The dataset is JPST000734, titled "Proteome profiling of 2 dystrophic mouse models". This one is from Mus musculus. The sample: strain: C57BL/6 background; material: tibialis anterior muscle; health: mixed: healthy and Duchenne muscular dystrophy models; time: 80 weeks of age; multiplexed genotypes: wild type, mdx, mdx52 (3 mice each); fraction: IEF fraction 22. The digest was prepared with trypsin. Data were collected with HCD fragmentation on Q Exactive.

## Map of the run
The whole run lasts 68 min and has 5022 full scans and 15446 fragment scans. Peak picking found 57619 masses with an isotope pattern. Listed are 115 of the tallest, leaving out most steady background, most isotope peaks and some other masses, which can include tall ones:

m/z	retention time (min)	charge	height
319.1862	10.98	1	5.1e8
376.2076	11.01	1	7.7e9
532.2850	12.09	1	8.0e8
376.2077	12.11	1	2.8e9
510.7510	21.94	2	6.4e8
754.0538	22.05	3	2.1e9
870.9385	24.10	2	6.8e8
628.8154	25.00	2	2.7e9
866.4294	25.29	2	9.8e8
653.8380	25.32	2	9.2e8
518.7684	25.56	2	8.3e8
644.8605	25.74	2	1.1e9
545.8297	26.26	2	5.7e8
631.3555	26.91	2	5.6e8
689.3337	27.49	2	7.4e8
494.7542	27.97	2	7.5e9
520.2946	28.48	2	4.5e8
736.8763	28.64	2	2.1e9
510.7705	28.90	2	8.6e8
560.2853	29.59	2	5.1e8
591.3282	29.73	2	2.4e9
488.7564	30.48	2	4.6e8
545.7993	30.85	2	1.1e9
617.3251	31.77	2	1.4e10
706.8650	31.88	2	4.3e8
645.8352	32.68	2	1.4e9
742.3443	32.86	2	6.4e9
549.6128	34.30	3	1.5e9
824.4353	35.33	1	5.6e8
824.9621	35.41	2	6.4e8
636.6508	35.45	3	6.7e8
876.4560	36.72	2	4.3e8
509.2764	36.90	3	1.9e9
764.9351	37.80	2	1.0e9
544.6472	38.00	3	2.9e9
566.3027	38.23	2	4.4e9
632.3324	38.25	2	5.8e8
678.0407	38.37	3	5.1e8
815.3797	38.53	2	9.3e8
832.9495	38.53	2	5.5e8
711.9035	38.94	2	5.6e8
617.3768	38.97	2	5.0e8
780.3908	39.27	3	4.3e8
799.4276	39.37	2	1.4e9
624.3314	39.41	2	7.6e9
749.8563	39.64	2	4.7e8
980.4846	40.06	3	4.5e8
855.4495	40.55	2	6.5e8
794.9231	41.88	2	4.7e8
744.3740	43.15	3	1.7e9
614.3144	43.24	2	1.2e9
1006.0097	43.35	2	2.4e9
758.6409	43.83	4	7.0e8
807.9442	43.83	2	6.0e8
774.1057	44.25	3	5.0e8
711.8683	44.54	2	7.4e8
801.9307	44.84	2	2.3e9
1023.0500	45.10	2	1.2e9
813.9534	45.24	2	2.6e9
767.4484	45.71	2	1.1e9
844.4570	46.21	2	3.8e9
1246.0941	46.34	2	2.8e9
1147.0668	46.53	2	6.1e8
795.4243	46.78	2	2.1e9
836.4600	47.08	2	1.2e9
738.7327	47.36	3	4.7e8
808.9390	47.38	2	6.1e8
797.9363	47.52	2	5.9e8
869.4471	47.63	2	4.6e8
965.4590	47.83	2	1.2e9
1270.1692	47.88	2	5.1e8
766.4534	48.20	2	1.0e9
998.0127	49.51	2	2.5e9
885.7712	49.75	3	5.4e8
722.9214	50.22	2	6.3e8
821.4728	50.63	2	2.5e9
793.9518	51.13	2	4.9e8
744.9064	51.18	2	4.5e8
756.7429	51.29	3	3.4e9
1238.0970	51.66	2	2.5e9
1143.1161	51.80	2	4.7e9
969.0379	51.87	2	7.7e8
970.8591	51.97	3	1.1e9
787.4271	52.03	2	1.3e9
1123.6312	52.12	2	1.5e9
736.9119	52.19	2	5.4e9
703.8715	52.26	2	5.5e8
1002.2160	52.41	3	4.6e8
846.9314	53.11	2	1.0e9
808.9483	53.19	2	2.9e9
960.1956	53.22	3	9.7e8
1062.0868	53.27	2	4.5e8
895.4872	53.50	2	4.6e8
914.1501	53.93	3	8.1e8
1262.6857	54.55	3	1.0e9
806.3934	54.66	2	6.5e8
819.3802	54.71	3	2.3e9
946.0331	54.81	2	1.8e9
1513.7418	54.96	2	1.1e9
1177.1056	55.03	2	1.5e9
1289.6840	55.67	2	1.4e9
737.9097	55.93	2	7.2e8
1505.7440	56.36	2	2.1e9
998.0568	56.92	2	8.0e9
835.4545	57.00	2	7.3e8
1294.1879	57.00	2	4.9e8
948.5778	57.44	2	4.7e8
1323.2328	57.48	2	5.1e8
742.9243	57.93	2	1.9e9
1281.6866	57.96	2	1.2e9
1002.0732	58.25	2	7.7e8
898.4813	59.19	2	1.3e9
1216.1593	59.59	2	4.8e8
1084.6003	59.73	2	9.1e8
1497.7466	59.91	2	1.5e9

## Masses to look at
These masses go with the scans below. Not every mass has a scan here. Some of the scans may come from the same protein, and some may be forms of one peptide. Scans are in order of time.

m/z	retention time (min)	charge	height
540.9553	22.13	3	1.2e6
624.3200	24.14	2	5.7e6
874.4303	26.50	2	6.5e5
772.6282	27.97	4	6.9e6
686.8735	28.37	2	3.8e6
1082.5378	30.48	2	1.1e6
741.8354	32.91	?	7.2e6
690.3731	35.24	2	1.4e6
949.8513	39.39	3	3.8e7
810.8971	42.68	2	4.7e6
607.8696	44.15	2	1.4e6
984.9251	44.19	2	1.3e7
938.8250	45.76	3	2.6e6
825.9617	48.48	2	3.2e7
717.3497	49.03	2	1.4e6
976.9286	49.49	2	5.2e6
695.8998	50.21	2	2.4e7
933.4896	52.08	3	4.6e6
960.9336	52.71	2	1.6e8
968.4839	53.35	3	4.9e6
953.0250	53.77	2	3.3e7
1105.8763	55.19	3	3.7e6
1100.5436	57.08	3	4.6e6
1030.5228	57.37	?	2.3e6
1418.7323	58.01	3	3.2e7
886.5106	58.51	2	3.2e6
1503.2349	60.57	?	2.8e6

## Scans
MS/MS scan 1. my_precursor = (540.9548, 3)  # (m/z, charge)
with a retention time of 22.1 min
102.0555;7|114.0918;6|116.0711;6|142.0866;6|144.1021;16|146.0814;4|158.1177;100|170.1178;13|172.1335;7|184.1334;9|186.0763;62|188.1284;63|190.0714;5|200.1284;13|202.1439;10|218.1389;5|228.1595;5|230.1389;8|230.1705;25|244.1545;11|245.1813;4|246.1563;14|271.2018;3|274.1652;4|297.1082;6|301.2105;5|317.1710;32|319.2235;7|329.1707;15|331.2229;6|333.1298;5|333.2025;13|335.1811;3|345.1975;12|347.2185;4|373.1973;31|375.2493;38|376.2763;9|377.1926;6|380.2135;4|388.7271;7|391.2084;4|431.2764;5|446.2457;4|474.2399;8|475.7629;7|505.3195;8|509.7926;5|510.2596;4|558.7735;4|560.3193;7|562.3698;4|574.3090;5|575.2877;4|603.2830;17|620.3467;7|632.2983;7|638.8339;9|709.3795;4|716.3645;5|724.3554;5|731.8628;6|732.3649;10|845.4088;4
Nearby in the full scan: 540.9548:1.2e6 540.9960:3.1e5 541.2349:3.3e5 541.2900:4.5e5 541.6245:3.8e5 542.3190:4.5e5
Top candidate: [+229.1629]-DEELERDEK[+229.1629]
Estimated confidence: confident
Competing matches: none
Source protein: Pyruvate dehydrogenase E1 component subunit beta, mitochondrial (Pdhb, Q9D051)
Annotation: immonium E at 102.06; tag ion at 230.17; y2-H2O²⁺ at 244.15; b1 at 345.20; y1 at 376.28; y4-NH3²⁺ at 380.21; y4²⁺ at 388.73; a2 at 446.25; b2 at 474.24; y2 at 505.32; y6²⁺ at 509.79; b7²⁺ at 558.77; y7²⁺ at 574.31; a3 at 575.29; b3 at 603.28; y3 at 620.35; y8²⁺ at 638.83; b4 at 716.36; b5 at 845.41

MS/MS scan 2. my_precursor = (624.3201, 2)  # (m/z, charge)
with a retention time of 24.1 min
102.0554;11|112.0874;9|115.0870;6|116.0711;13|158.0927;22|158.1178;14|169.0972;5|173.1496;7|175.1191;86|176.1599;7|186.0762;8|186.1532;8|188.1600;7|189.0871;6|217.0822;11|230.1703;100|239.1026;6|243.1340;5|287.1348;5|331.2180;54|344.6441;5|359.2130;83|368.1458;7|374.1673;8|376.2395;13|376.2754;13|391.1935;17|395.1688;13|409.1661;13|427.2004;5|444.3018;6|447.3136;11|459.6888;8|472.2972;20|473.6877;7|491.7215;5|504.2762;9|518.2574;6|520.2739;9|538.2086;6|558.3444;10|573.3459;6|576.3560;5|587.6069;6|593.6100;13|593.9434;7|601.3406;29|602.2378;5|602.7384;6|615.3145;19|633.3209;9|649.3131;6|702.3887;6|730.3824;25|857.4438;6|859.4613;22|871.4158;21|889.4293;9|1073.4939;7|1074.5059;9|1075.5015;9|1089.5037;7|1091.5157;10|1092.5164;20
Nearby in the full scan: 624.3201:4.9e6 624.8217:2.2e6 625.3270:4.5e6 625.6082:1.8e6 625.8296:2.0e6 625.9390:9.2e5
Top candidate: [+229.1629]-EIEEE[+14.0157]AER
Estimated confidence: leaning
Competing matches: [+229.1629]-EIEEEAE[+14.0157]R (doubtful)
Source protein: Inner centromere protein (Incenp, Q9WU62)
Annotation for the leading candidate: immonium E at 102.06; immonium R-NH3 at 112.09; y1-NH3 at 158.09; y1 at 175.12; tag ion at 230.17; internal-IE at 243.13; y2-NH3 at 287.13; a1 at 331.22; b1 at 359.21; a2 at 444.30; b2 at 472.30; y4 at 518.26; a3 at 573.35; b3 at 601.34; parent-H2O²⁺ at 615.31; a4 at 702.39; b4 at 730.38; y7-H2O at 871.42; y7 at 889.43

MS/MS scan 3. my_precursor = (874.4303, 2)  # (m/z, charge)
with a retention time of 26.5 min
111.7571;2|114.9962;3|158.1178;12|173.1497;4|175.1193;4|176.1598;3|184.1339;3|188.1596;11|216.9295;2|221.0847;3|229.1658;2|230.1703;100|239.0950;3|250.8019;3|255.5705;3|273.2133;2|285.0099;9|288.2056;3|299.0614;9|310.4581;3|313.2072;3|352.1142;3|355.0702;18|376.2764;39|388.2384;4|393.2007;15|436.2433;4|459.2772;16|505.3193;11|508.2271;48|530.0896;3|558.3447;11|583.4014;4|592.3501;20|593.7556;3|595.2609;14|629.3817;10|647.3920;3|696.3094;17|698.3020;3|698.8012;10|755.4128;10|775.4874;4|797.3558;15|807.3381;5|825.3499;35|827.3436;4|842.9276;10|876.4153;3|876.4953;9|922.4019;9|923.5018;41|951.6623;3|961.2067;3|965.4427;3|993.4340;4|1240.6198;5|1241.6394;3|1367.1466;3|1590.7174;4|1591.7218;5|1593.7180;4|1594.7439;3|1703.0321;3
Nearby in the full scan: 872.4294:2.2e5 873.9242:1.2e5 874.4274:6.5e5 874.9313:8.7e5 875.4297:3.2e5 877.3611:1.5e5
Top candidate: [+229.1629]-M[+31.9898]DSTEPAYSEK[+229.1629]
Estimated confidence: fairly confident
Competing matches: none
Source protein: Elongation factor 1-alpha 2 (Eef1a2, P62631)
Annotation: tag ion at 230.17; y1 at 376.28; b1 at 393.20; y2 at 505.32; b2 at 508.23; y3 at 592.35; b3 at 595.26; b4 at 696.31; y4 at 755.41; a5 at 797.36; b5-H2O at 807.34; b5 at 825.35; b6 at 922.40; y6 at 923.50; a7 at 965.44; b7 at 993.43; y9 at 1240.62

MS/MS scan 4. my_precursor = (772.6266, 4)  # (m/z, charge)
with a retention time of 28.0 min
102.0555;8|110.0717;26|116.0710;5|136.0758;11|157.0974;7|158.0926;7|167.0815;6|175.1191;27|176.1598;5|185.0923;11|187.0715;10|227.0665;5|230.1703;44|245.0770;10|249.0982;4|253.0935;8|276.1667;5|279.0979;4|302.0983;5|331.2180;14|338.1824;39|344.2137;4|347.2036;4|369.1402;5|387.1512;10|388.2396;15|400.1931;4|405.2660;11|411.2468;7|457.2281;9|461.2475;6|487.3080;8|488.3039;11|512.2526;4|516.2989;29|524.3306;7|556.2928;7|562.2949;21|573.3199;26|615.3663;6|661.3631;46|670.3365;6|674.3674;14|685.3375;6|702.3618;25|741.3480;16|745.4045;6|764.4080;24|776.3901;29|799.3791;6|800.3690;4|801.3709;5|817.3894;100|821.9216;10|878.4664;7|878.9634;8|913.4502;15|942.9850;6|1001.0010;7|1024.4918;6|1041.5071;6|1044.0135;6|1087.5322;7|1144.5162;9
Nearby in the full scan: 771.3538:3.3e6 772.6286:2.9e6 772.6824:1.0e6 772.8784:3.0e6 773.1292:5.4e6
Top candidate: [+229.1629]-TGQGEDPSSDELDK[+229.1629]EQHDVTNATR
Estimated confidence: confident
Competing matches: none
Source protein: E3 UFM1-protein ligase 1 (Ufl1, Q8CCJ3)
Annotation: immonium E at 102.06; immonium H at 110.07; internal-PS-CO at 157.10; y1-NH3 at 158.09; internal-PS-H2O at 167.08; y1 at 175.12; internal-PS at 185.09; internal-GE at 187.07; internal-ED-H2O at 227.07; tag ion at 230.17; internal-ED at 245.08; internal-HD at 253.09; y2 at 276.17; internal-GED at 302.10; b1 at 331.22; y3 at 347.20; internal-DPSS at 387.15; b2 at 388.24; y8²⁺ at 457.23; y4 at 461.25; internal-K[+229.1629]E at 487.31; a3 at 488.30; y9-H2O²⁺ at 512.25; b3 at 516.30; b4-NH3 at 556.29; y5 at 562.29; b4 at 573.32; internal-K[+229.1629]EQ at 615.37; y6 at 661.36; a5 at 674.37; b5-NH3 at 685.34; b5 at 702.36; y11²⁺ at 764.41; y7 at 776.39; b6-H2O at 799.38; b6-NH3 at 800.37; b6-NH3 M+1 at 801.37; b6 at 817.39; y12²⁺ at 821.92; y13²⁺ at 878.47; y13²⁺ M+1 at 878.96; y8 at 913.45; y14²⁺ at 942.99; y9 at 1041.51; y16²⁺ at 1044.01; y17²⁺ at 1087.53

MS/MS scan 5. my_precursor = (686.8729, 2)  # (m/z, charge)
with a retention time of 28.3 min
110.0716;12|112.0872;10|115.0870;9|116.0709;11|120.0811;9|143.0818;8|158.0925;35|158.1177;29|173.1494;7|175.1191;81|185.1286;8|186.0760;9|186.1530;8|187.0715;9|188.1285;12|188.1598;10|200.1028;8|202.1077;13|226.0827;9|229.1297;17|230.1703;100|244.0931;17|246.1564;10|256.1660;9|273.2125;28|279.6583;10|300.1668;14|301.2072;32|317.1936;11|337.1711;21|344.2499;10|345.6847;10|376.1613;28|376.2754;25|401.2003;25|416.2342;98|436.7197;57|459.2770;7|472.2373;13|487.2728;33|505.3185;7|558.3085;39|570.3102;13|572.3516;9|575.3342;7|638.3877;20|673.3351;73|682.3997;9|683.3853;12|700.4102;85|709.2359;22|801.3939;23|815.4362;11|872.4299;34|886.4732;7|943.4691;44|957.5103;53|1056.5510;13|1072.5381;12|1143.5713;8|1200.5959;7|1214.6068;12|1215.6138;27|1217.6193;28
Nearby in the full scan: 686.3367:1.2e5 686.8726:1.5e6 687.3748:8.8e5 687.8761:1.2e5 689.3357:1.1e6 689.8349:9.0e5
Top candidate: [+229.1629]-ADAADQAALAAR
Estimated confidence: confident
Competing matches: none
Source protein: Junctophilin-1 (Jph1, Q9ET80)
Annotation: immonium R-NH3 at 112.09; internal-AA-CO at 115.09; internal-AA at 143.08; y1-NH3 at 158.09; y1 at 175.12; internal-AL at 185.13; internal-DA at 187.07; internal-QA at 200.10; y2-NH3 at 229.13; tag ion at 230.17; internal-DQ at 244.09; y2 at 246.16; internal-AAL at 256.17; a1 at 273.21; y3-NH3 at 300.17; b1 at 301.21; y3 at 317.19; b2 at 416.23; a3 at 459.28; b3 at 487.27; b4 at 558.31; y6 at 572.35; b5 at 673.34; y7-NH3 at 683.39; y7 at 700.41; b6 at 801.39; y8 at 815.44; b7 at 872.43; y9 at 886.47; b8 at 943.47; y10 at 957.51; b9 at 1056.55; y11 at 1072.54

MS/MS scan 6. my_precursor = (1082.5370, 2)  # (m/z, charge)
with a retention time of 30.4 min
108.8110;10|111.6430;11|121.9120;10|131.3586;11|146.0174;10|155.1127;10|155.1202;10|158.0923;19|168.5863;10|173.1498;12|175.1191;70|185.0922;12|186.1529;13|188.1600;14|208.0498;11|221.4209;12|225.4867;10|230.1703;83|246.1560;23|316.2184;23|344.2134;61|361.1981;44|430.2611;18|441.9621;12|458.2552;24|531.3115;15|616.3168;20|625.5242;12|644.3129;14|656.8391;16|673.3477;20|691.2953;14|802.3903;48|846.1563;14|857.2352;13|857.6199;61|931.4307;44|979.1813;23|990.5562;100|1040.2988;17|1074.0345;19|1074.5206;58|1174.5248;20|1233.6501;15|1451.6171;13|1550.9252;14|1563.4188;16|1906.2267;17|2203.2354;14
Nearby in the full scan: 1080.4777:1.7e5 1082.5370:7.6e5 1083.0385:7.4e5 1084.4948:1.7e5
Top candidate: [+229.1629]-NNTNEEAGDGTTTATVLAR
Estimated confidence: fairly confident
Competing matches: none
Source protein: 60 kDa heat shock protein, mitochondrial (Hspd1, P63038)
Annotation: y1-NH3 at 158.09; y1 at 175.12; tag ion at 230.17; y2 at 246.16; a1 at 316.22; b1 at 344.21; a2 at 430.26; b2 at 458.26; a3 at 531.31; b4 at 673.35; b5 at 802.39; b6 at 931.43; y10 at 990.56; parent-NH3²⁺ at 1074.03; b9 at 1174.52; y13 at 1233.65

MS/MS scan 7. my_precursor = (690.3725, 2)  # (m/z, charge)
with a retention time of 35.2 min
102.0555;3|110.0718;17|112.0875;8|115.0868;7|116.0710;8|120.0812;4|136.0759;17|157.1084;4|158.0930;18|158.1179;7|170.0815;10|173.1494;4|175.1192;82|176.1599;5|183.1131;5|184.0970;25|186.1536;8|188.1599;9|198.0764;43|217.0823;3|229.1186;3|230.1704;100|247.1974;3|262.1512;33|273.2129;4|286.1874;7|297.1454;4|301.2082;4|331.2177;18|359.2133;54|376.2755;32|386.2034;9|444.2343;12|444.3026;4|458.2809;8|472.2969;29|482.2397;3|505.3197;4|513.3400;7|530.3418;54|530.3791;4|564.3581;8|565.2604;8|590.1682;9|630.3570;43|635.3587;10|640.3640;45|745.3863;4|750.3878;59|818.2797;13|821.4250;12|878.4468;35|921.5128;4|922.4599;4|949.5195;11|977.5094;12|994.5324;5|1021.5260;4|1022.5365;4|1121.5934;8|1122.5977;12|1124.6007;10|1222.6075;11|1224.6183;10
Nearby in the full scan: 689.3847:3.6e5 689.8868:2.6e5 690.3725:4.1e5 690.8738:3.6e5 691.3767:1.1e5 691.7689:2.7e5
Top candidate: [+229.1629]-ELYDAGVK[+100.0160]R
Estimated confidence: fairly confident
Competing matches: none
Source protein: Annexin A2 (Anxa2, P07356)
Annotation: immonium E at 102.06; immonium R-NH3 at 112.09; immonium Y at 136.08; y1-H2O at 157.11; y1-NH3 at 158.09; y1 at 175.12; tag ion at 230.17; a1 at 331.22; b1 at 359.21; y2-NH3 at 386.20; a2 at 444.30; b2 at 472.30; y5 at 630.36; b3 at 635.36; y6 at 745.39; b4 at 750.39; b5 at 821.43; b6 at 878.45; a7 at 949.52; b7 at 977.51; y8 at 1021.53; y8 M+1 at 1022.54

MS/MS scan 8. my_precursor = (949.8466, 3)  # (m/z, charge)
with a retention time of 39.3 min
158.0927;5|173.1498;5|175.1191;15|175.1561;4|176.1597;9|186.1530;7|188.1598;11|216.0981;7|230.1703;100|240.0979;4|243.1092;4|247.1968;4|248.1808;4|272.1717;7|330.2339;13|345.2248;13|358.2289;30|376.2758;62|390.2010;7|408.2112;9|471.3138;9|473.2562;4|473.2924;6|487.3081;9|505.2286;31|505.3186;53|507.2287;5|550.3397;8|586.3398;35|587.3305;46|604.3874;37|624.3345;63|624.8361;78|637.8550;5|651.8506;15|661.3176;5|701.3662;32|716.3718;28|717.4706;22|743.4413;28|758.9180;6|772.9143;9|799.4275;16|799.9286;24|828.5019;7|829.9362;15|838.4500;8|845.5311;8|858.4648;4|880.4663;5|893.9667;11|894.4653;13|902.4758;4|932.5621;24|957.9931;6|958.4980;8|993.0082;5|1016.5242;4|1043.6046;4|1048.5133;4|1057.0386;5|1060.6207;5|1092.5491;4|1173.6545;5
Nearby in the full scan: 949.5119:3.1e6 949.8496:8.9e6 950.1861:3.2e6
Top candidate: [+229.1629]-QLDDK[+229.1629]DEEINQ[+0.9840]QSQLVEK[+229.1629]
Estimated confidence: tentative
Competing matches: [+229.1629]-QLDDK[+229.1629]DEEINQQSQLVEK[+229.1629] selected as M+1 (doubtful); [+229.1629]-QLDDK[+229.1629]DEEIN[+0.9840]QQSQLVEK[+229.1629] (doubtful); [+229.1629]-QLDDK[+229.1629]DEEINQQ[+0.9840]SQLVEK[+229.1629] (doubtful)
Source protein: Kinesin-1 heavy chain (Kif5b, Q61768)
Annotation for the leading candidate: internal-QS at 216.10; tag ion at 230.17; a1 at 330.23; b1 at 358.23; y1 at 376.28; b2 at 471.31; internal-DK[+229.1629] at 473.29; y2-H2O at 487.31; y2 at 505.32; b3 at 586.34; b6²⁺ at 587.33; y3 at 604.39; b7²⁺ at 651.85; b4 at 701.37; b8²⁺ at 716.37; y4 at 717.47; b9²⁺ at 772.91; y5-NH3 at 828.50; b10²⁺ at 829.94; y5 at 845.53; b11²⁺ at 894.47; y6 at 932.56; y7 at 1060.62; b6 at 1173.65

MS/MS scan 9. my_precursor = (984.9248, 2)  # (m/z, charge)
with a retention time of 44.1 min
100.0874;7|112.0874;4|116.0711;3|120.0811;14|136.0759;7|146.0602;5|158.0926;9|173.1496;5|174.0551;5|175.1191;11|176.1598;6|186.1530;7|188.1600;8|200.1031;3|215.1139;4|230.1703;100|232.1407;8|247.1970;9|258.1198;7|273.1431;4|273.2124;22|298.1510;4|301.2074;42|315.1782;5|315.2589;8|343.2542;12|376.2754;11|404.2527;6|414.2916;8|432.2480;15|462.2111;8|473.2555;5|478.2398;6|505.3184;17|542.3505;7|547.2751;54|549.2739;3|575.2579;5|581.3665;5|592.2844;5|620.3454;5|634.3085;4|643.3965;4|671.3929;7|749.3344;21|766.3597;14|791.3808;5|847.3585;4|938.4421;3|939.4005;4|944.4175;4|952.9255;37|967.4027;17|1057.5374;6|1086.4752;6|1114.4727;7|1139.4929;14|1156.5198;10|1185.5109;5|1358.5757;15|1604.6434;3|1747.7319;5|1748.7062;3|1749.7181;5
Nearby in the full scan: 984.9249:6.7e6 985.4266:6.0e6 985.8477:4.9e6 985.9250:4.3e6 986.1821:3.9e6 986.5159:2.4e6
Top candidate: [+229.1629]-AMDSDW[+31.9898]FAQNYM[+15.9949]GR
Estimated confidence: fairly confident
Competing matches: none
Source protein: Trifunctional enzyme subunit beta, mitochondrial (Hadhb, Q99JY0)
Annotation: immonium R-NH3 at 112.09; immonium F at 120.08; immonium Y at 136.08; y1-NH3 at 158.09; y1 at 175.12; y2-NH3 at 215.11; tag ion at 230.17; y2 at 232.14; a1 at 273.21; b1 at 301.21; y3-CH4SO at 315.18; a2 at 404.25; b2 at 432.25; y4-CH4SO at 478.24; b3 at 547.28; y5-CH4SO at 592.28; b4 at 634.31; b5 at 749.33; y7-CH4SO at 791.38; y8-CH4SO at 938.44; parent-CH4SO²⁺ at 952.93; b6 at 967.40; a7 at 1086.48; b7 at 1114.47; y9-CH4SO at 1156.52; b8 at 1185.51; y11-CH4SO at 1358.58; y13-CH4SO at 1604.64

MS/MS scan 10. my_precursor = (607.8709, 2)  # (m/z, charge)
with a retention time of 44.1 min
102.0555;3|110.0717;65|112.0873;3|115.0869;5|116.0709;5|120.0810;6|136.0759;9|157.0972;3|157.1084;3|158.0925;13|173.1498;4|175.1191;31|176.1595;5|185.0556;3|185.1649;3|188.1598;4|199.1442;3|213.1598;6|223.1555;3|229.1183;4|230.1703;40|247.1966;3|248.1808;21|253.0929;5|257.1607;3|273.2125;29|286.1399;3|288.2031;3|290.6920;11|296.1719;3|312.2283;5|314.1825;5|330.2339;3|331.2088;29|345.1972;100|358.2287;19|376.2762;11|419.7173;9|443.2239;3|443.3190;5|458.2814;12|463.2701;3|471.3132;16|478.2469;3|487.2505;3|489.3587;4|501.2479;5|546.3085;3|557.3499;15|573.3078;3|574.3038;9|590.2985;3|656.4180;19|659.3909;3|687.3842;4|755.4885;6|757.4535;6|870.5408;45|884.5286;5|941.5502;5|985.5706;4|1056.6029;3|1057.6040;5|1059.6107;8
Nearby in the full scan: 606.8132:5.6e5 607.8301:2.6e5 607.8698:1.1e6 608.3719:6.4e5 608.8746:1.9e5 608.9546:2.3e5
Top candidate: [+229.1629]-N[+0.9840]IVVVEGVR
Estimated confidence: confident
Competing matches: none
Source protein: Trifunctional enzyme subunit beta, mitochondrial (Hadhb, Q99JY0)
Annotation: immonium E at 102.06; immonium R-NH3 at 112.09; internal-GV at 157.10; y1-H2O at 157.11; y1-NH3 at 158.09; y1 at 175.12; internal-IV-CO at 185.16; internal-VV at 199.14; internal-IV at 213.16; internal-VE at 229.12; tag ion at 230.17; y2-NH3 at 257.16; internal-VEG at 286.14; internal-IVV at 312.23; y3-NH3 at 314.18; y3 at 331.21; b1 at 345.20; y4-NH3 at 443.22; b2 at 458.28; b3 at 557.35; b4 at 656.42; b5 at 755.49; y7 at 757.45; y8 at 870.54; b6 at 884.53; b7 at 941.55

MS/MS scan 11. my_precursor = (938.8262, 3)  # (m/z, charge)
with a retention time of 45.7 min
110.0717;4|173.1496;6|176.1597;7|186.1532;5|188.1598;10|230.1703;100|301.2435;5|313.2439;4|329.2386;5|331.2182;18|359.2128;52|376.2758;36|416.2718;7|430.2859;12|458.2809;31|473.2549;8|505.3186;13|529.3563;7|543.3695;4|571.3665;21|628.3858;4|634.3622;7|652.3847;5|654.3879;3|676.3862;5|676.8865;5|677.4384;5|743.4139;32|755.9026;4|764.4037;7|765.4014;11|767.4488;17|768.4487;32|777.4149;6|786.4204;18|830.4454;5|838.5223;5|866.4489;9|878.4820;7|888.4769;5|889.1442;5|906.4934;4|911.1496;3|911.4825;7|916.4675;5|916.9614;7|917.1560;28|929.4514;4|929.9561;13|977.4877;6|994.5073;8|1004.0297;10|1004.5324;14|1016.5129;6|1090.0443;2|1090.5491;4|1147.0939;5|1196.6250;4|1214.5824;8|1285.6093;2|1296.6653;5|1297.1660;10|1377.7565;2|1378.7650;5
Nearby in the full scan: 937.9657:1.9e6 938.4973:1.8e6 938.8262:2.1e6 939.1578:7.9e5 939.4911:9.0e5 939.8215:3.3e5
Top candidate: [+229.1629]-EVLGDSGEM[+15.9949]DALK[+229.1629]QTMEEK[+229.1629] selected as M+1
Estimated confidence: confident
Competing matches: none
Source protein: Sodium channel protein type 4 subunit alpha (Scn4a, Q9ER60)
Annotation: tag ion at 230.17; a1 at 331.22; b1 at 359.21; y1 at 376.28; a2 at 430.29; b2 at 458.28; y2 at 505.32; a3 at 543.37; b3 at 571.37; b4 at 628.39; y3 at 634.36; y7²⁺ at 676.39; y7²⁺ M+1 at 676.89; b5 at 743.41; y4 at 765.40; y9²⁺ at 768.45; b6 at 830.45; y5 at 866.45; parent-CH4SO³⁺ at 917.16; y6-NH3 at 977.49; y6 at 994.51; b8 at 1016.51; b16²⁺ at 1090.55; b11-CH4SO at 1285.61

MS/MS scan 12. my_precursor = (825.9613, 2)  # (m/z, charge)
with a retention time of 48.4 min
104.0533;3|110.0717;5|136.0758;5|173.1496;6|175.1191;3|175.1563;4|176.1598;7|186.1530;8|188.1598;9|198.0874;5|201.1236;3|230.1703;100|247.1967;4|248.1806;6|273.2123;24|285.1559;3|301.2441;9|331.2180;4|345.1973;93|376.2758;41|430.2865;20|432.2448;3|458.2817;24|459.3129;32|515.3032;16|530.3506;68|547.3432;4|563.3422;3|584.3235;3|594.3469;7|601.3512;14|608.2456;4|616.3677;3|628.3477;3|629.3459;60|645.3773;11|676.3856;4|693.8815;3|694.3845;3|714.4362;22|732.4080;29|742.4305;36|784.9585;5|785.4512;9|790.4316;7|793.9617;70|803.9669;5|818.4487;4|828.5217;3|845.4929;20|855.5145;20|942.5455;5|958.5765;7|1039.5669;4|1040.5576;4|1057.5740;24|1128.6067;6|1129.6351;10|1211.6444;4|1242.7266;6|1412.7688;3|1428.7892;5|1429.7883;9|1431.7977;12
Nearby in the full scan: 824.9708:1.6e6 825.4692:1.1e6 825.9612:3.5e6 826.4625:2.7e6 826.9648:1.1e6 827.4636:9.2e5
Top candidate: [+229.1629]-DIGNIISDAM[+15.9949]K[+229.1629]
Estimated confidence: confident
Competing matches: none
Source protein: 60 kDa heat shock protein, mitochondrial (Hspd1, P63038)
Annotation: immonium M at 104.05; tag ion at 230.17; internal-IGN at 285.16; b1 at 345.20; y1 at 376.28; a2 at 430.29; b2 at 458.28; y2-CH4SO at 459.31; b3 at 515.30; y3-CH4SO at 530.35; y3 at 594.35; a4 at 601.35; b4 at 629.35; y4-CH4SO at 645.38; a5 at 714.44; y5-CH4SO at 732.41; b5 at 742.43; parent-CH4SO²⁺ at 793.96; y6-CH4SO at 845.49; b6 at 855.51; b7 at 942.55; y7-CH4SO at 958.58; b8-H2O at 1039.57; b8 at 1057.57; b9 at 1128.61; y9-CH4SO at 1129.64; b10-CH4SO at 1211.64; y10-CH4SO at 1242.73

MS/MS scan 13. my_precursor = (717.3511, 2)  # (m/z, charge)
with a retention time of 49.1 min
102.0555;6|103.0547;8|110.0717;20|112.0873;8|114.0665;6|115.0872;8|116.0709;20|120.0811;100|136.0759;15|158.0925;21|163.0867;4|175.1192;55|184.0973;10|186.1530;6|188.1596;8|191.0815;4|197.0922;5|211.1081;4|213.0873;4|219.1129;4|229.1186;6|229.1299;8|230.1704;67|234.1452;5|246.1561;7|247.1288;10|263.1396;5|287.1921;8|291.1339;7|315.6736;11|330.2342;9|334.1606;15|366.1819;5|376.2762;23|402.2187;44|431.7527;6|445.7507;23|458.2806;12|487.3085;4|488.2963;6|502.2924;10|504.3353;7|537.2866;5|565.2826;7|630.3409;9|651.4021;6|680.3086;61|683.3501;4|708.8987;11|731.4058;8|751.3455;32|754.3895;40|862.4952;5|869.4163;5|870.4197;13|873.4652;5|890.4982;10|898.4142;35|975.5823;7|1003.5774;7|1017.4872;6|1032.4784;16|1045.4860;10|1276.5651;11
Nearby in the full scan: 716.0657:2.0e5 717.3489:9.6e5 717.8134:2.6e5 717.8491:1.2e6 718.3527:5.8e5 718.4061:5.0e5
Top candidate: [+229.1629]-GDYDAFFE[+14.0157]AR
Estimated confidence: fairly confident
Competing matches: none
Source protein: Adapter Sh3bgrl (Sh3bgrl, Q9JJU8)
Annotation: immonium R-NH3 at 112.09; immonium F at 120.08; immonium Y at 136.08; y1-NH3 at 158.09; y1 at 175.12; internal-AF at 219.11; y2-NH3 at 229.13; tag ion at 230.17; y2 at 246.16; internal-FE[+14.0157]-CO at 263.14; b1 at 287.19; internal-FE[+14.0157] at 291.13; internal-AFF at 366.18; b2 at 402.22; a3 at 537.29; b3 at 565.28; b4 at 680.31; y5 at 683.35; b5 at 751.35; y6 at 754.39; y7 at 869.42; a6 at 870.42; b6 at 898.41; a7 at 1017.49; y8 at 1032.48; b7 at 1045.49

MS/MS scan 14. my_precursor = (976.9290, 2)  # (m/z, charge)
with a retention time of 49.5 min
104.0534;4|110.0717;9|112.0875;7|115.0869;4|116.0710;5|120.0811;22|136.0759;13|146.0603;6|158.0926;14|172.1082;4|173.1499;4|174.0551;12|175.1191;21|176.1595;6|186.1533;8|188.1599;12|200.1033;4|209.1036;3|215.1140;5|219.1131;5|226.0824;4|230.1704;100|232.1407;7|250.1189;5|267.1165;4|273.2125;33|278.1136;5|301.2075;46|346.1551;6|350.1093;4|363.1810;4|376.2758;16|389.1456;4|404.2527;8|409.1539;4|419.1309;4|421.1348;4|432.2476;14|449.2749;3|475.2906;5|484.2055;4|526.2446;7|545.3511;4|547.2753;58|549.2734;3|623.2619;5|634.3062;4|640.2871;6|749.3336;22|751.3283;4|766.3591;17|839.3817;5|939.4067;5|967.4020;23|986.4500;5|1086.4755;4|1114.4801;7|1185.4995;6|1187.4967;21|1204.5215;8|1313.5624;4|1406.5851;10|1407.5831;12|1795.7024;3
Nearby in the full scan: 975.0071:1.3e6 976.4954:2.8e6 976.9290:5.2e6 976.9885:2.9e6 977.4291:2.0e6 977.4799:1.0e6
Against scan 9, this peptide measures about 15.99 Da lighter. Recurring here: scan 9's b3, b4, b5, b6, b7, b8, y1 and y2.
Top candidate: [+229.1629]-AMDSDW[+31.9898]FAQNYMGR
Estimated confidence: fairly confident
Competing matches: none
Source protein: Trifunctional enzyme subunit beta, mitochondrial (Hadhb, Q99JY0)
Annotation: immonium M at 104.05; immonium R-NH3 at 112.09; immonium F at 120.08; immonium Y at 136.08; y1-NH3 at 158.09; internal-AQ-CO at 172.11; y1 at 175.12; internal-AQ at 200.10; y2-NH3 at 215.11; internal-FA at 219.11; tag ion at 230.17; y2 at 232.14; internal-NY-CO at 250.12; a1 at 273.21; internal-NY at 278.11; b1 at 301.21; y3-NH3 at 346.16; y3 at 363.18; a2 at 404.25; internal-NYM at 409.15; internal-SDW[+31.9898] at 421.13; b2 at 432.25; y4 at 526.24; b3 at 547.28; y5-NH3 at 623.26; b4 at 634.31; y5 at 640.29; b5 at 749.33; y7 at 839.38; a6 at 939.41; b6 at 967.40; y8 at 986.45; a7 at 1086.48; b7 at 1114.48; b8 at 1185.50; y9-NH3 at 1187.50; y9 at 1204.52; b9 at 1313.56; y11 at 1406.59; y11 M+1 at 1407.58

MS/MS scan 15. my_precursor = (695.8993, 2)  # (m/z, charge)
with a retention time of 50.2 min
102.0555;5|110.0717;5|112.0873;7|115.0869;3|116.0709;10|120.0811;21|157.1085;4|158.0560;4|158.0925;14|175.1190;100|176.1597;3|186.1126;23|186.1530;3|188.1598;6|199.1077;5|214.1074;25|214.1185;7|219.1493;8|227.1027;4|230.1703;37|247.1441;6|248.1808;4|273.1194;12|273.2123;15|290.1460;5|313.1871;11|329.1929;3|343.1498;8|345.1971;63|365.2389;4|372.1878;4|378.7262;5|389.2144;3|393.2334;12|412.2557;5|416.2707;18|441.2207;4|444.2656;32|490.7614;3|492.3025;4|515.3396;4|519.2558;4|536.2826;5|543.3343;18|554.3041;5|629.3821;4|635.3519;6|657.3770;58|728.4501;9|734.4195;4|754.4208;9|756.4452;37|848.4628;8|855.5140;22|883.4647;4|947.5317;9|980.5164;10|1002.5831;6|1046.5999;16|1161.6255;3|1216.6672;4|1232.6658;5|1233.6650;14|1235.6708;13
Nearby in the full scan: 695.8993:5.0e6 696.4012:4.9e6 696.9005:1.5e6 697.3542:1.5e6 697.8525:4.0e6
Top candidate: [+229.1629]-DVVNVVFVDR
Estimated confidence: confident
Competing matches: none
Source protein: Ferredoxin-2, mitochondrial (Fdx2, Q9CPW2)
Annotation: immonium R-NH3 at 112.09; immonium F at 120.08; y1-H2O at 157.11; y1-NH3 at 158.09; y1 at 175.12; internal-VN at 214.12; internal-VF-CO at 219.15; tag ion at 230.17; internal-VF at 247.14; y2-NH3 at 273.12; y2 at 290.15; internal-VVN at 313.19; b1 at 345.20; y3-NH3 at 372.19; y3 at 389.21; internal-VVNV at 412.26; a2 at 416.27; b2 at 444.27; a3 at 515.34; y4-NH3 at 519.26; y4 at 536.28; b3 at 543.33; a4 at 629.38; y5 at 635.35; b4 at 657.38; a5 at 728.45; y6 at 734.42; b5 at 756.45; y7 at 848.46; b6 at 855.51; y8 at 947.53; b7 at 1002.58; y9 at 1046.60; b9 at 1216.67

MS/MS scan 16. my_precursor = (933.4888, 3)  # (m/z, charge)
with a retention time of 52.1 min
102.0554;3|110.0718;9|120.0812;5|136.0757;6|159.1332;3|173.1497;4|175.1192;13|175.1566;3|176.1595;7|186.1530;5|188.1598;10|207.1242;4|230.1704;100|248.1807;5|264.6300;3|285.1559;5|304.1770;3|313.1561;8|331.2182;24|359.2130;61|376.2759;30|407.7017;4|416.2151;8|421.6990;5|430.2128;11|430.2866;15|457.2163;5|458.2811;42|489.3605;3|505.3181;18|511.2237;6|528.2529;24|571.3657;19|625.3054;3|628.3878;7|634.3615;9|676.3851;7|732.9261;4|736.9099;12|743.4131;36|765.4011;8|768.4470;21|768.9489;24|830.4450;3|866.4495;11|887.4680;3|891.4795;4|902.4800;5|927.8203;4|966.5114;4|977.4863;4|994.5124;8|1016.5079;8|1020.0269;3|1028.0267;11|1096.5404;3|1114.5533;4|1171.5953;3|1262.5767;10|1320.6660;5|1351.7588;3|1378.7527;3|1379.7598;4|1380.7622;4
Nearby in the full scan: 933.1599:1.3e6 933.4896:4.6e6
Top candidate: [+229.1629]-EVLGDSGEMDALK[+229.1629]QTMEEK[+229.1629] selected as M+1
Estimated confidence: confident
Competing matches: none
Source protein: Sodium channel protein type 4 subunit alpha (Scn4a, Q9ER60)
Annotation: immonium E at 102.06; tag ion at 230.17; a1 at 331.22; b1 at 359.21; y1 at 376.28; a2 at 430.29; b2 at 458.28; y2 at 505.32; b3 at 571.37; b4 at 628.39; y3 at 634.36; y7²⁺ at 676.39; y8²⁺ at 732.93; b5 at 743.41; y4 at 765.40; y9²⁺ at 768.45; y9²⁺ M+1 at 768.95; b6 at 830.45; y5 at 866.45; b7 at 887.47; y11²⁺ at 891.48; b13²⁺ at 902.48; b14²⁺ at 966.51; y6-NH3 at 977.49; y6 at 994.51; b8 at 1016.51; y14²⁺ at 1028.03; b10 at 1262.58; y7 at 1351.76

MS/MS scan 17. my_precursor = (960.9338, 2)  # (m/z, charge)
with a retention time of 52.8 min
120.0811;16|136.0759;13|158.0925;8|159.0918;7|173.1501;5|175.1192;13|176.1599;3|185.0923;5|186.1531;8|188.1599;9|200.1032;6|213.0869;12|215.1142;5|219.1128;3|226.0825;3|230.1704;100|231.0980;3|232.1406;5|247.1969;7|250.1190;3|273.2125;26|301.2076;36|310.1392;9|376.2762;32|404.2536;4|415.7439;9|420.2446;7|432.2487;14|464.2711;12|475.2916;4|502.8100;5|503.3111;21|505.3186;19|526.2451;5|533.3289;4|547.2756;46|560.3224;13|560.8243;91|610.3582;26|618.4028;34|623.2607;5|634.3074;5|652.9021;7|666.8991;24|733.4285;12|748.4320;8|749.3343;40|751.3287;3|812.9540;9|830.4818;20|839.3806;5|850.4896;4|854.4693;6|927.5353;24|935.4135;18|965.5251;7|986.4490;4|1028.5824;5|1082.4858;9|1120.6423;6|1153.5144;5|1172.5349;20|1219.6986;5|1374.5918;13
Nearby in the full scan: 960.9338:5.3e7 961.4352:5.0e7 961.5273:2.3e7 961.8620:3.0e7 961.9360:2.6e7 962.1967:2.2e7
Against scan 14, this peptide measures about 31.99 Da lighter. Recurring here: scan 14's b3, b4, b5, y1, y2, y4, y7 and y8. Shifted by that mass: that scan's b6 to 935.41, b7 to 1082.49, b8 to 1153.51, y9 to 1172.53, y11 to 1374.59.
Top candidate: [+229.1629]-AMDSDWFAQNYMGR
Estimated confidence: confident
Competing matches: none
Source protein: Trifunctional enzyme subunit beta, mitochondrial (Hadhb, Q99JY0)
Annotation: immonium F at 120.08; immonium Y at 136.08; y1-NH3 at 158.09; immonium W at 159.09; y1 at 175.12; y2-NH3 at 215.11; tag ion at 230.17; y2 at 232.14; a1 at 273.21; b1 at 301.21; a2 at 404.25; b2 at 432.25; y4 at 526.25; b3 at 547.28; y5-NH3 at 623.26; b4 at 634.31; b5 at 749.33; y7 at 839.38; b6 at 935.41; y8 at 986.45; b7 at 1082.49; b8 at 1153.51; y9 at 1172.53; y11 at 1374.59
Likely interfering peptide: [+229.1629]-WLK[+229.1629]DDVLYETETPPDLEK[+229.1629] (3+), giving y1 at 376.28; y2 at 505.32; y3 at 618.40; y4 at 733.43; y5 at 830.48; y6 at 927.54; y7 at 1028.58

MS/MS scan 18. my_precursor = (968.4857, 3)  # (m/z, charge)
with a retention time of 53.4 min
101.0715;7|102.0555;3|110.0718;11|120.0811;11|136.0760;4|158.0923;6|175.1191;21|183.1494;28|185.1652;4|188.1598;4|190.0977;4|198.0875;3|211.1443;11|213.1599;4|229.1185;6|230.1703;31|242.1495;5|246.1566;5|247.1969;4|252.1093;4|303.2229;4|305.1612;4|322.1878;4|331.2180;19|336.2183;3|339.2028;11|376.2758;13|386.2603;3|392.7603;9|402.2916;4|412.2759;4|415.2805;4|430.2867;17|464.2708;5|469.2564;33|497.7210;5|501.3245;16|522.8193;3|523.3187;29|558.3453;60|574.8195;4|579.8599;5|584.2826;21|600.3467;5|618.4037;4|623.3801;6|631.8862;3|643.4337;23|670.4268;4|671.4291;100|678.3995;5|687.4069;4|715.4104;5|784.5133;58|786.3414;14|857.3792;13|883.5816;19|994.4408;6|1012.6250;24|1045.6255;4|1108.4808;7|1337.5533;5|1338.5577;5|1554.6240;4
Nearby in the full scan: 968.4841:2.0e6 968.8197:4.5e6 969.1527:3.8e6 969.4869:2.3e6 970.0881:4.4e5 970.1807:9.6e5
Top candidate: [+229.1629]-TVAGIIVEPIQSEGGDNHASDDFFR
Estimated confidence: confident
Competing matches: none
Source protein: 4-aminobutyrate aminotransferase, mitochondrial (Abat, P61922)
Annotation: immonium Q at 101.07; immonium E at 102.06; immonium H at 110.07; immonium F at 120.08; y1-NH3 at 158.09; y1 at 175.12; internal-PI-CO at 183.15; internal-IV-CO at 185.17; internal-PI at 211.14; internal-IV at 213.16; internal-VE at 229.12; tag ion at 230.17; internal-IQ at 242.15; internal-NH at 252.11; a1 at 303.22; y2-NH3 at 305.16; y2 at 322.19; b1 at 331.22; internal-PIQ at 339.20; a2 at 402.29; b2-H2O at 412.28; b2 at 430.29; y3 at 469.26; y8²⁺ at 497.72; b3 at 501.32; b4 at 558.35; y4 at 584.28; a5 at 643.43; b5 at 671.43; b6 at 784.51; y6 at 786.34; y7 at 857.38; b7 at 883.58; y8 at 994.44; b8 at 1012.63; y9 at 1108.48; y12 at 1337.55; y12 M+1 at 1338.56

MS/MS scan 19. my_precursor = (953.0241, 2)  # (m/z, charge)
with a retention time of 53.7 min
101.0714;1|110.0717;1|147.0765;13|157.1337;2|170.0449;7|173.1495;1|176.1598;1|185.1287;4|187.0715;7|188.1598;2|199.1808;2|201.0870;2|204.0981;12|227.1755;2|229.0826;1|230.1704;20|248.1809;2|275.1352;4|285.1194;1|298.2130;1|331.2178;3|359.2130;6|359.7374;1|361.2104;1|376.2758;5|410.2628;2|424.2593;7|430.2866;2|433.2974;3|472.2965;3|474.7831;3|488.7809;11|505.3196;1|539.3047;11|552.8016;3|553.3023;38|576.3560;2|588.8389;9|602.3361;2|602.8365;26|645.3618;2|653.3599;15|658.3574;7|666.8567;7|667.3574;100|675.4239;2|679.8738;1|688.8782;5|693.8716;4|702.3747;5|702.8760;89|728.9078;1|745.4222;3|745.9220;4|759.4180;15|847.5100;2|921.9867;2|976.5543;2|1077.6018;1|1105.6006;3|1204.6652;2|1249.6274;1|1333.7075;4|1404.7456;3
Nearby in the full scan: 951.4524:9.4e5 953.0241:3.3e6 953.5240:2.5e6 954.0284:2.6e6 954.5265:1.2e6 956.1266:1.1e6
Top candidate: [+229.1629]-EIADGLC[+57.0215]LEVE[+14.0157]GK[+229.1629]
Estimated confidence: tentative
Competing matches: none
Source protein: Translationally-controlled tumor protein (Tpt1, P63028), if the peptide is right
Annotation: tag ion at 230.17; a1 at 331.22; b1 at 359.21; y1 at 376.28; y2 at 433.30; b2 at 472.30; y3 at 576.36; b4 at 658.36; y4 at 675.42

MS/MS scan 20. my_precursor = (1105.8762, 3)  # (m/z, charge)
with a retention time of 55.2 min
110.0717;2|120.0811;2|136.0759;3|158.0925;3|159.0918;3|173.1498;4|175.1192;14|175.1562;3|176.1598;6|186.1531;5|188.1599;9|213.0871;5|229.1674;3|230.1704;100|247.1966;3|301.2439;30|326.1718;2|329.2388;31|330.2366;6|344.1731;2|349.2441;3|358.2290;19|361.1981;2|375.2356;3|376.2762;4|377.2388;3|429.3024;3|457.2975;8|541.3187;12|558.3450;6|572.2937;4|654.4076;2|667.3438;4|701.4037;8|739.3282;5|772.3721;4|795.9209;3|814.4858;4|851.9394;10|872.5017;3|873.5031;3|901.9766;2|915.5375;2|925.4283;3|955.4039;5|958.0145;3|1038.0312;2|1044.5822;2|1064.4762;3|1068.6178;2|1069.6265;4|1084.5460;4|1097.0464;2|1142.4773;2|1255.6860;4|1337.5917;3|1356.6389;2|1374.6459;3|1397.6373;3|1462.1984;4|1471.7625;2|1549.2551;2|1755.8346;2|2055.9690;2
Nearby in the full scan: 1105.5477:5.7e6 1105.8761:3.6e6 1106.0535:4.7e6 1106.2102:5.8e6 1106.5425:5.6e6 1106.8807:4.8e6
Top candidate: [+229.1629]-VPDITEC[+57.0215]K[+229.1629]EGDVLC[+57.0215]IYEAEM[+15.9949]QWR
Estimated confidence: fairly confident
Competing matches: none
Source protein: NADH dehydrogenase [ubiquinone] 1 beta subcomplex subunit 10 (Ndufb10, Q9DCS9)
Annotation: immonium Y at 136.08; y1-NH3 at 158.09; immonium W at 159.09; y1 at 175.12; tag ion at 230.17; a1 at 301.24; internal-PDI at 326.17; b1 at 329.24; y2-NH3 at 344.17; y2 at 361.20; b3 at 541.32; y4-CH4SO at 572.29; b4 at 654.41; y6-CH4SO at 772.37; b11²⁺ at 851.94; b13²⁺ at 958.01; b14²⁺ at 1038.03; y8-CH4SO at 1064.48; parent-CH4SO³⁺ at 1084.55; y10-CH4SO at 1337.59

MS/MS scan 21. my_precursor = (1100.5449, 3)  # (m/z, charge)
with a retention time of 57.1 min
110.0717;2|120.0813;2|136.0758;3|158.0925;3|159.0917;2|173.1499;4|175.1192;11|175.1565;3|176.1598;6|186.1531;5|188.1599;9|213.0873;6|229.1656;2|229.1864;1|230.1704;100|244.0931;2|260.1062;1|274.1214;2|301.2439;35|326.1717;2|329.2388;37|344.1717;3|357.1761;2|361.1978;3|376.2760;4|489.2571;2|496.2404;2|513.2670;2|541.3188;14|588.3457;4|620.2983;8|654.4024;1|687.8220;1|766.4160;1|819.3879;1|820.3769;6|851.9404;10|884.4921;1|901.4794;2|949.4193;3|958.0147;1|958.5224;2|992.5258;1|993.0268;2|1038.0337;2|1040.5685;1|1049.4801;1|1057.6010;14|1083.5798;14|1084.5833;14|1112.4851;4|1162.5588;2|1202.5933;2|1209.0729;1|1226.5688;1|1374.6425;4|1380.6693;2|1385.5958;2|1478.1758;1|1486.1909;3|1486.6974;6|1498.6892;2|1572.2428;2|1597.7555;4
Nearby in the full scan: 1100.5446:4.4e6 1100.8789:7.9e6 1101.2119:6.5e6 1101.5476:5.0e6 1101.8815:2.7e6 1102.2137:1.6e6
Relative to scan 20, this peptide measures about 15.99 Da lighter. The peaks in common include scan 20's b1, b3, b4, b11²⁺, b13²⁺, b14²⁺, y1 and y2.
Top candidate: [+229.1629]-VPDITEC[+57.0215]K[+229.1629]EGDVLC[+57.0215]IYEAEMQWR
Estimated confidence: confident
Competing matches: none
Source protein: NADH dehydrogenase [ubiquinone] 1 beta subcomplex subunit 10 (Ndufb10, Q9DCS9)
Annotation: immonium Y at 136.08; y1-NH3 at 158.09; immonium W at 159.09; y1 at 175.12; internal-PD at 213.09; tag ion at 230.17; internal-MQ at 260.11; internal-LC[+57.0215] at 274.12; a1 at 301.24; internal-PDI at 326.17; b1 at 329.24; y2-NH3 at 344.17; y2 at 361.20; y3 at 489.26; b3 at 541.32; y4 at 620.30; b4 at 654.40; y6 at 820.38; b11²⁺ at 851.94; b6 at 884.49; b12²⁺ at 901.48; y7 at 949.42; b13²⁺ at 958.01; b13²⁺ M+1 at 958.52; b14²⁺ at 1038.03; y8 at 1112.49; y10 at 1385.60; y22²⁺ at 1486.19; y22²⁺ M+1 at 1486.70; y11 at 1498.69; y12 at 1597.76

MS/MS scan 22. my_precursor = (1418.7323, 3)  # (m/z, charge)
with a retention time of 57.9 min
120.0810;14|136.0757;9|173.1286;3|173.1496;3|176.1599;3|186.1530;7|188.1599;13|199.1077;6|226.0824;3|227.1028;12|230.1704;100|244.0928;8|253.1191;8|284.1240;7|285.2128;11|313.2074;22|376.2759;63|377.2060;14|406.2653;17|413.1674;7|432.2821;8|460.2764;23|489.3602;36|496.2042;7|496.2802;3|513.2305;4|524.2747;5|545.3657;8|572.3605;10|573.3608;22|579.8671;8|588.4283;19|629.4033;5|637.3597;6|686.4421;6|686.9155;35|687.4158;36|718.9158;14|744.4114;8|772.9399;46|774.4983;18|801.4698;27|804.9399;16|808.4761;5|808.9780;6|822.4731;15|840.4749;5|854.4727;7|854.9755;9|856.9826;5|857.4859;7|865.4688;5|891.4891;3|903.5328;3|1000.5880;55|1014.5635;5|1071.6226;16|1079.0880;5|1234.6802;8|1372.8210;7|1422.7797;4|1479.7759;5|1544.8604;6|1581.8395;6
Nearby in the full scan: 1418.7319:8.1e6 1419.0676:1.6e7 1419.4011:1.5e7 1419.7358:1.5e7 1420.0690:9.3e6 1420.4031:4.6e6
Top candidate: [+229.1629]-M[+15.9949]FILDK[+229.1629]VEGDTC[+57.0215]SLNEFSITGSTYAPIGEVQ[+0.9840]K[+229.1629]
Estimated confidence: fairly confident
Competing matches: none
Source protein: Sarcoplasmic/endoplasmic reticulum calcium ATPase 2 (Atp2a2, O55143)
Annotation: immonium F at 120.08; immonium Y at 136.08; tag ion at 230.17; y1 at 376.28; b1 at 377.21; b2-CH4SO at 460.28; a2 at 496.28; b2 at 524.27; internal-DK[+229.1629]V at 572.36; b3-CH4SO at 573.36; b3 at 637.36; b4-CH4SO at 686.44; b5-CH4SO at 801.47; b5 at 865.47; y6 at 903.53; y7 at 1000.59; y8 at 1071.62; y9 at 1234.68; y11 at 1422.78; y12 at 1479.78

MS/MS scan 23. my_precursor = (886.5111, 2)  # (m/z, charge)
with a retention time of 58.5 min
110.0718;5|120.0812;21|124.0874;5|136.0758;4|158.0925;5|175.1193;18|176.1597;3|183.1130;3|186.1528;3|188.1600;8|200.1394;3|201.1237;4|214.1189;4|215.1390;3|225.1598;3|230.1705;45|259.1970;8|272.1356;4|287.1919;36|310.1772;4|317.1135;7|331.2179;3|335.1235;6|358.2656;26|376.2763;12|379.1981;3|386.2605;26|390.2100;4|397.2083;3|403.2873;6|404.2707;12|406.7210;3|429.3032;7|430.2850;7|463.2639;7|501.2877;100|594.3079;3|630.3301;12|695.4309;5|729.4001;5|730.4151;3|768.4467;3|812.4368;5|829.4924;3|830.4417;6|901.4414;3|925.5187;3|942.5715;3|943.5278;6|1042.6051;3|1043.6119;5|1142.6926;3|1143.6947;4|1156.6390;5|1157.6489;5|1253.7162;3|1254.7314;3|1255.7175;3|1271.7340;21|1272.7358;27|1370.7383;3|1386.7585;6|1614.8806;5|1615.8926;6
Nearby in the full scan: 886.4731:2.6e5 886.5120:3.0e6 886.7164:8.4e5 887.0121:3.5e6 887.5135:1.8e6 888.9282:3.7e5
Top candidate: [+229.1629]-GVDEVTIVNILTNR
Estimated confidence: confident
Competing matches: none
Source protein: Annexin A2 (Anxa2, P07356)
Annotation: y1-NH3 at 158.09; y1 at 175.12; internal-VT-H2O at 183.11; internal-VT at 201.12; internal-VN at 214.12; internal-TI at 215.14; tag ion at 230.17; a1 at 259.20; y2-NH3 at 272.14; b1 at 287.19; a2 at 358.27; b2 at 386.26; y3 at 390.21; b3 at 501.29; b4 at 630.33; b5 at 729.40; y6 at 730.42; b6-H2O at 812.44; y7 at 829.49; b6 at 830.44; b7-H2O at 925.52; y8 at 942.57; b7 at 943.53; b8 at 1042.61; y9 at 1043.61; y10 at 1142.69; y10 M+1 at 1143.69; b9 at 1156.64; b9 M+1 at 1157.65; y11-H2O at 1253.72; y11 at 1271.73; y11 M+1 at 1272.74; y12 at 1386.76

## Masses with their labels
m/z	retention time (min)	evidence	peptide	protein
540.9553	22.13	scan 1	[+229.1629]-DEELERDEK[+229.1629]	Pdhb
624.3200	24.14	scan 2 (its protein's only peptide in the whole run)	[+229.1629]-EIEEE[+14.0157]AER (site uncertain)	Incenp (rests on one peptide)
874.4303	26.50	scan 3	[+229.1629]-M[+31.9898]DSTEPAYSEK[+229.1629]	Eef1a2
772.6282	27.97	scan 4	[+229.1629]-TGQGEDPSSDELDK[+229.1629]EQHDVTNATR	Ufl1
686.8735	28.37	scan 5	[+229.1629]-ADAADQAALAAR	Jph1
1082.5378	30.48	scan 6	[+229.1629]-NNTNEEAGDGTTTATVLAR	Hspd1
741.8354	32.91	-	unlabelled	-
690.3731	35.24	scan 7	[+229.1629]-ELYDAGVK[+100.0160]R	Anxa2
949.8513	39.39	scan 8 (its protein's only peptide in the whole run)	[+229.1629]-QLDDK[+229.1629]DEEINQ[+0.9840]QSQLVEK[+229.1629] (modification uncertain)	Kif5b (rests on one peptide)
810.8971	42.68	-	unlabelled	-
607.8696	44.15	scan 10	[+229.1629]-N[+0.9840]IVVVEGVR	Hadhb
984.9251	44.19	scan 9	[+229.1629]-AMDSDW[+31.9898]FAQNYM[+15.9949]GR	Hadhb
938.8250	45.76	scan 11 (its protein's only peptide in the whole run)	[+229.1629]-EVLGDSGEM[+15.9949]DALK[+229.1629]QTMEEK[+229.1629] selected as M+1	Scn4a (rests on one peptide)
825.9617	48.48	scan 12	[+229.1629]-DIGNIISDAM[+15.9949]K[+229.1629]	Hspd1
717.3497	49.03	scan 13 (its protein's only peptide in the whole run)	[+229.1629]-GDYDAFFE[+14.0157]AR	Sh3bgrl (rests on one peptide)
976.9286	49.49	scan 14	[+229.1629]-AMDSDW[+31.9898]FAQNYMGR	Hadhb
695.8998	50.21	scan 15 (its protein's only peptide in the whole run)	[+229.1629]-DVVNVVFVDR	Fdx2 (rests on one peptide)
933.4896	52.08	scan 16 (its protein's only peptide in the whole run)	[+229.1629]-EVLGDSGEMDALK[+229.1629]QTMEEK[+229.1629] selected as M+1	Scn4a (rests on one peptide)
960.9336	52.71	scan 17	[+229.1629]-AMDSDWFAQNYMGR	Hadhb
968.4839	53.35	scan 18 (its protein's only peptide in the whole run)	[+229.1629]-TVAGIIVEPIQSEGGDNHASDDFFR	Abat (rests on one peptide)
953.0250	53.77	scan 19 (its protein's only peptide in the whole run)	[+229.1629]-EIADGLC[+57.0215]LEVE[+14.0157]GK[+229.1629] (only a guess)	Tpt1, if the peptide is right (rests on one peptide)
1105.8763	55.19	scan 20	[+229.1629]-VPDITEC[+57.0215]K[+229.1629]EGDVLC[+57.0215]IYEAEM[+15.9949]QWR	Ndufb10
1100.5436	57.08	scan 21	[+229.1629]-VPDITEC[+57.0215]K[+229.1629]EGDVLC[+57.0215]IYEAEMQWR	Ndufb10
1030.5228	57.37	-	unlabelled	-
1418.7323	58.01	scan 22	[+229.1629]-M[+15.9949]FILDK[+229.1629]VEGDTC[+57.0215]SLNEFSITGSTYAPIGEVQ[+0.9840]K[+229.1629]	Atp2a2
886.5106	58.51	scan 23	[+229.1629]-GVDEVTIVNILTNR	Anxa2
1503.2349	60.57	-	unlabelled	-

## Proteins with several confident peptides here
- Scans 6 and 12: 2 peptides of 60 kDa heat shock protein, mitochondrial (Hspd1, P63038). These scans cover residues 103-121 and 181-191 of its 573 residues.
- Scans 7 and 23: 2 peptides of Annexin A2 (Anxa2, P07356). These scans cover residues 50-63 and 197-205 of its 339 residues.
- Scans 9, 10, 14 and 17: 2 peptides of Trifunctional enzyme subunit beta, mitochondrial (Hadhb, Q99JY0). These scans cover residues 54-62 and 393-406 of its 475 residues.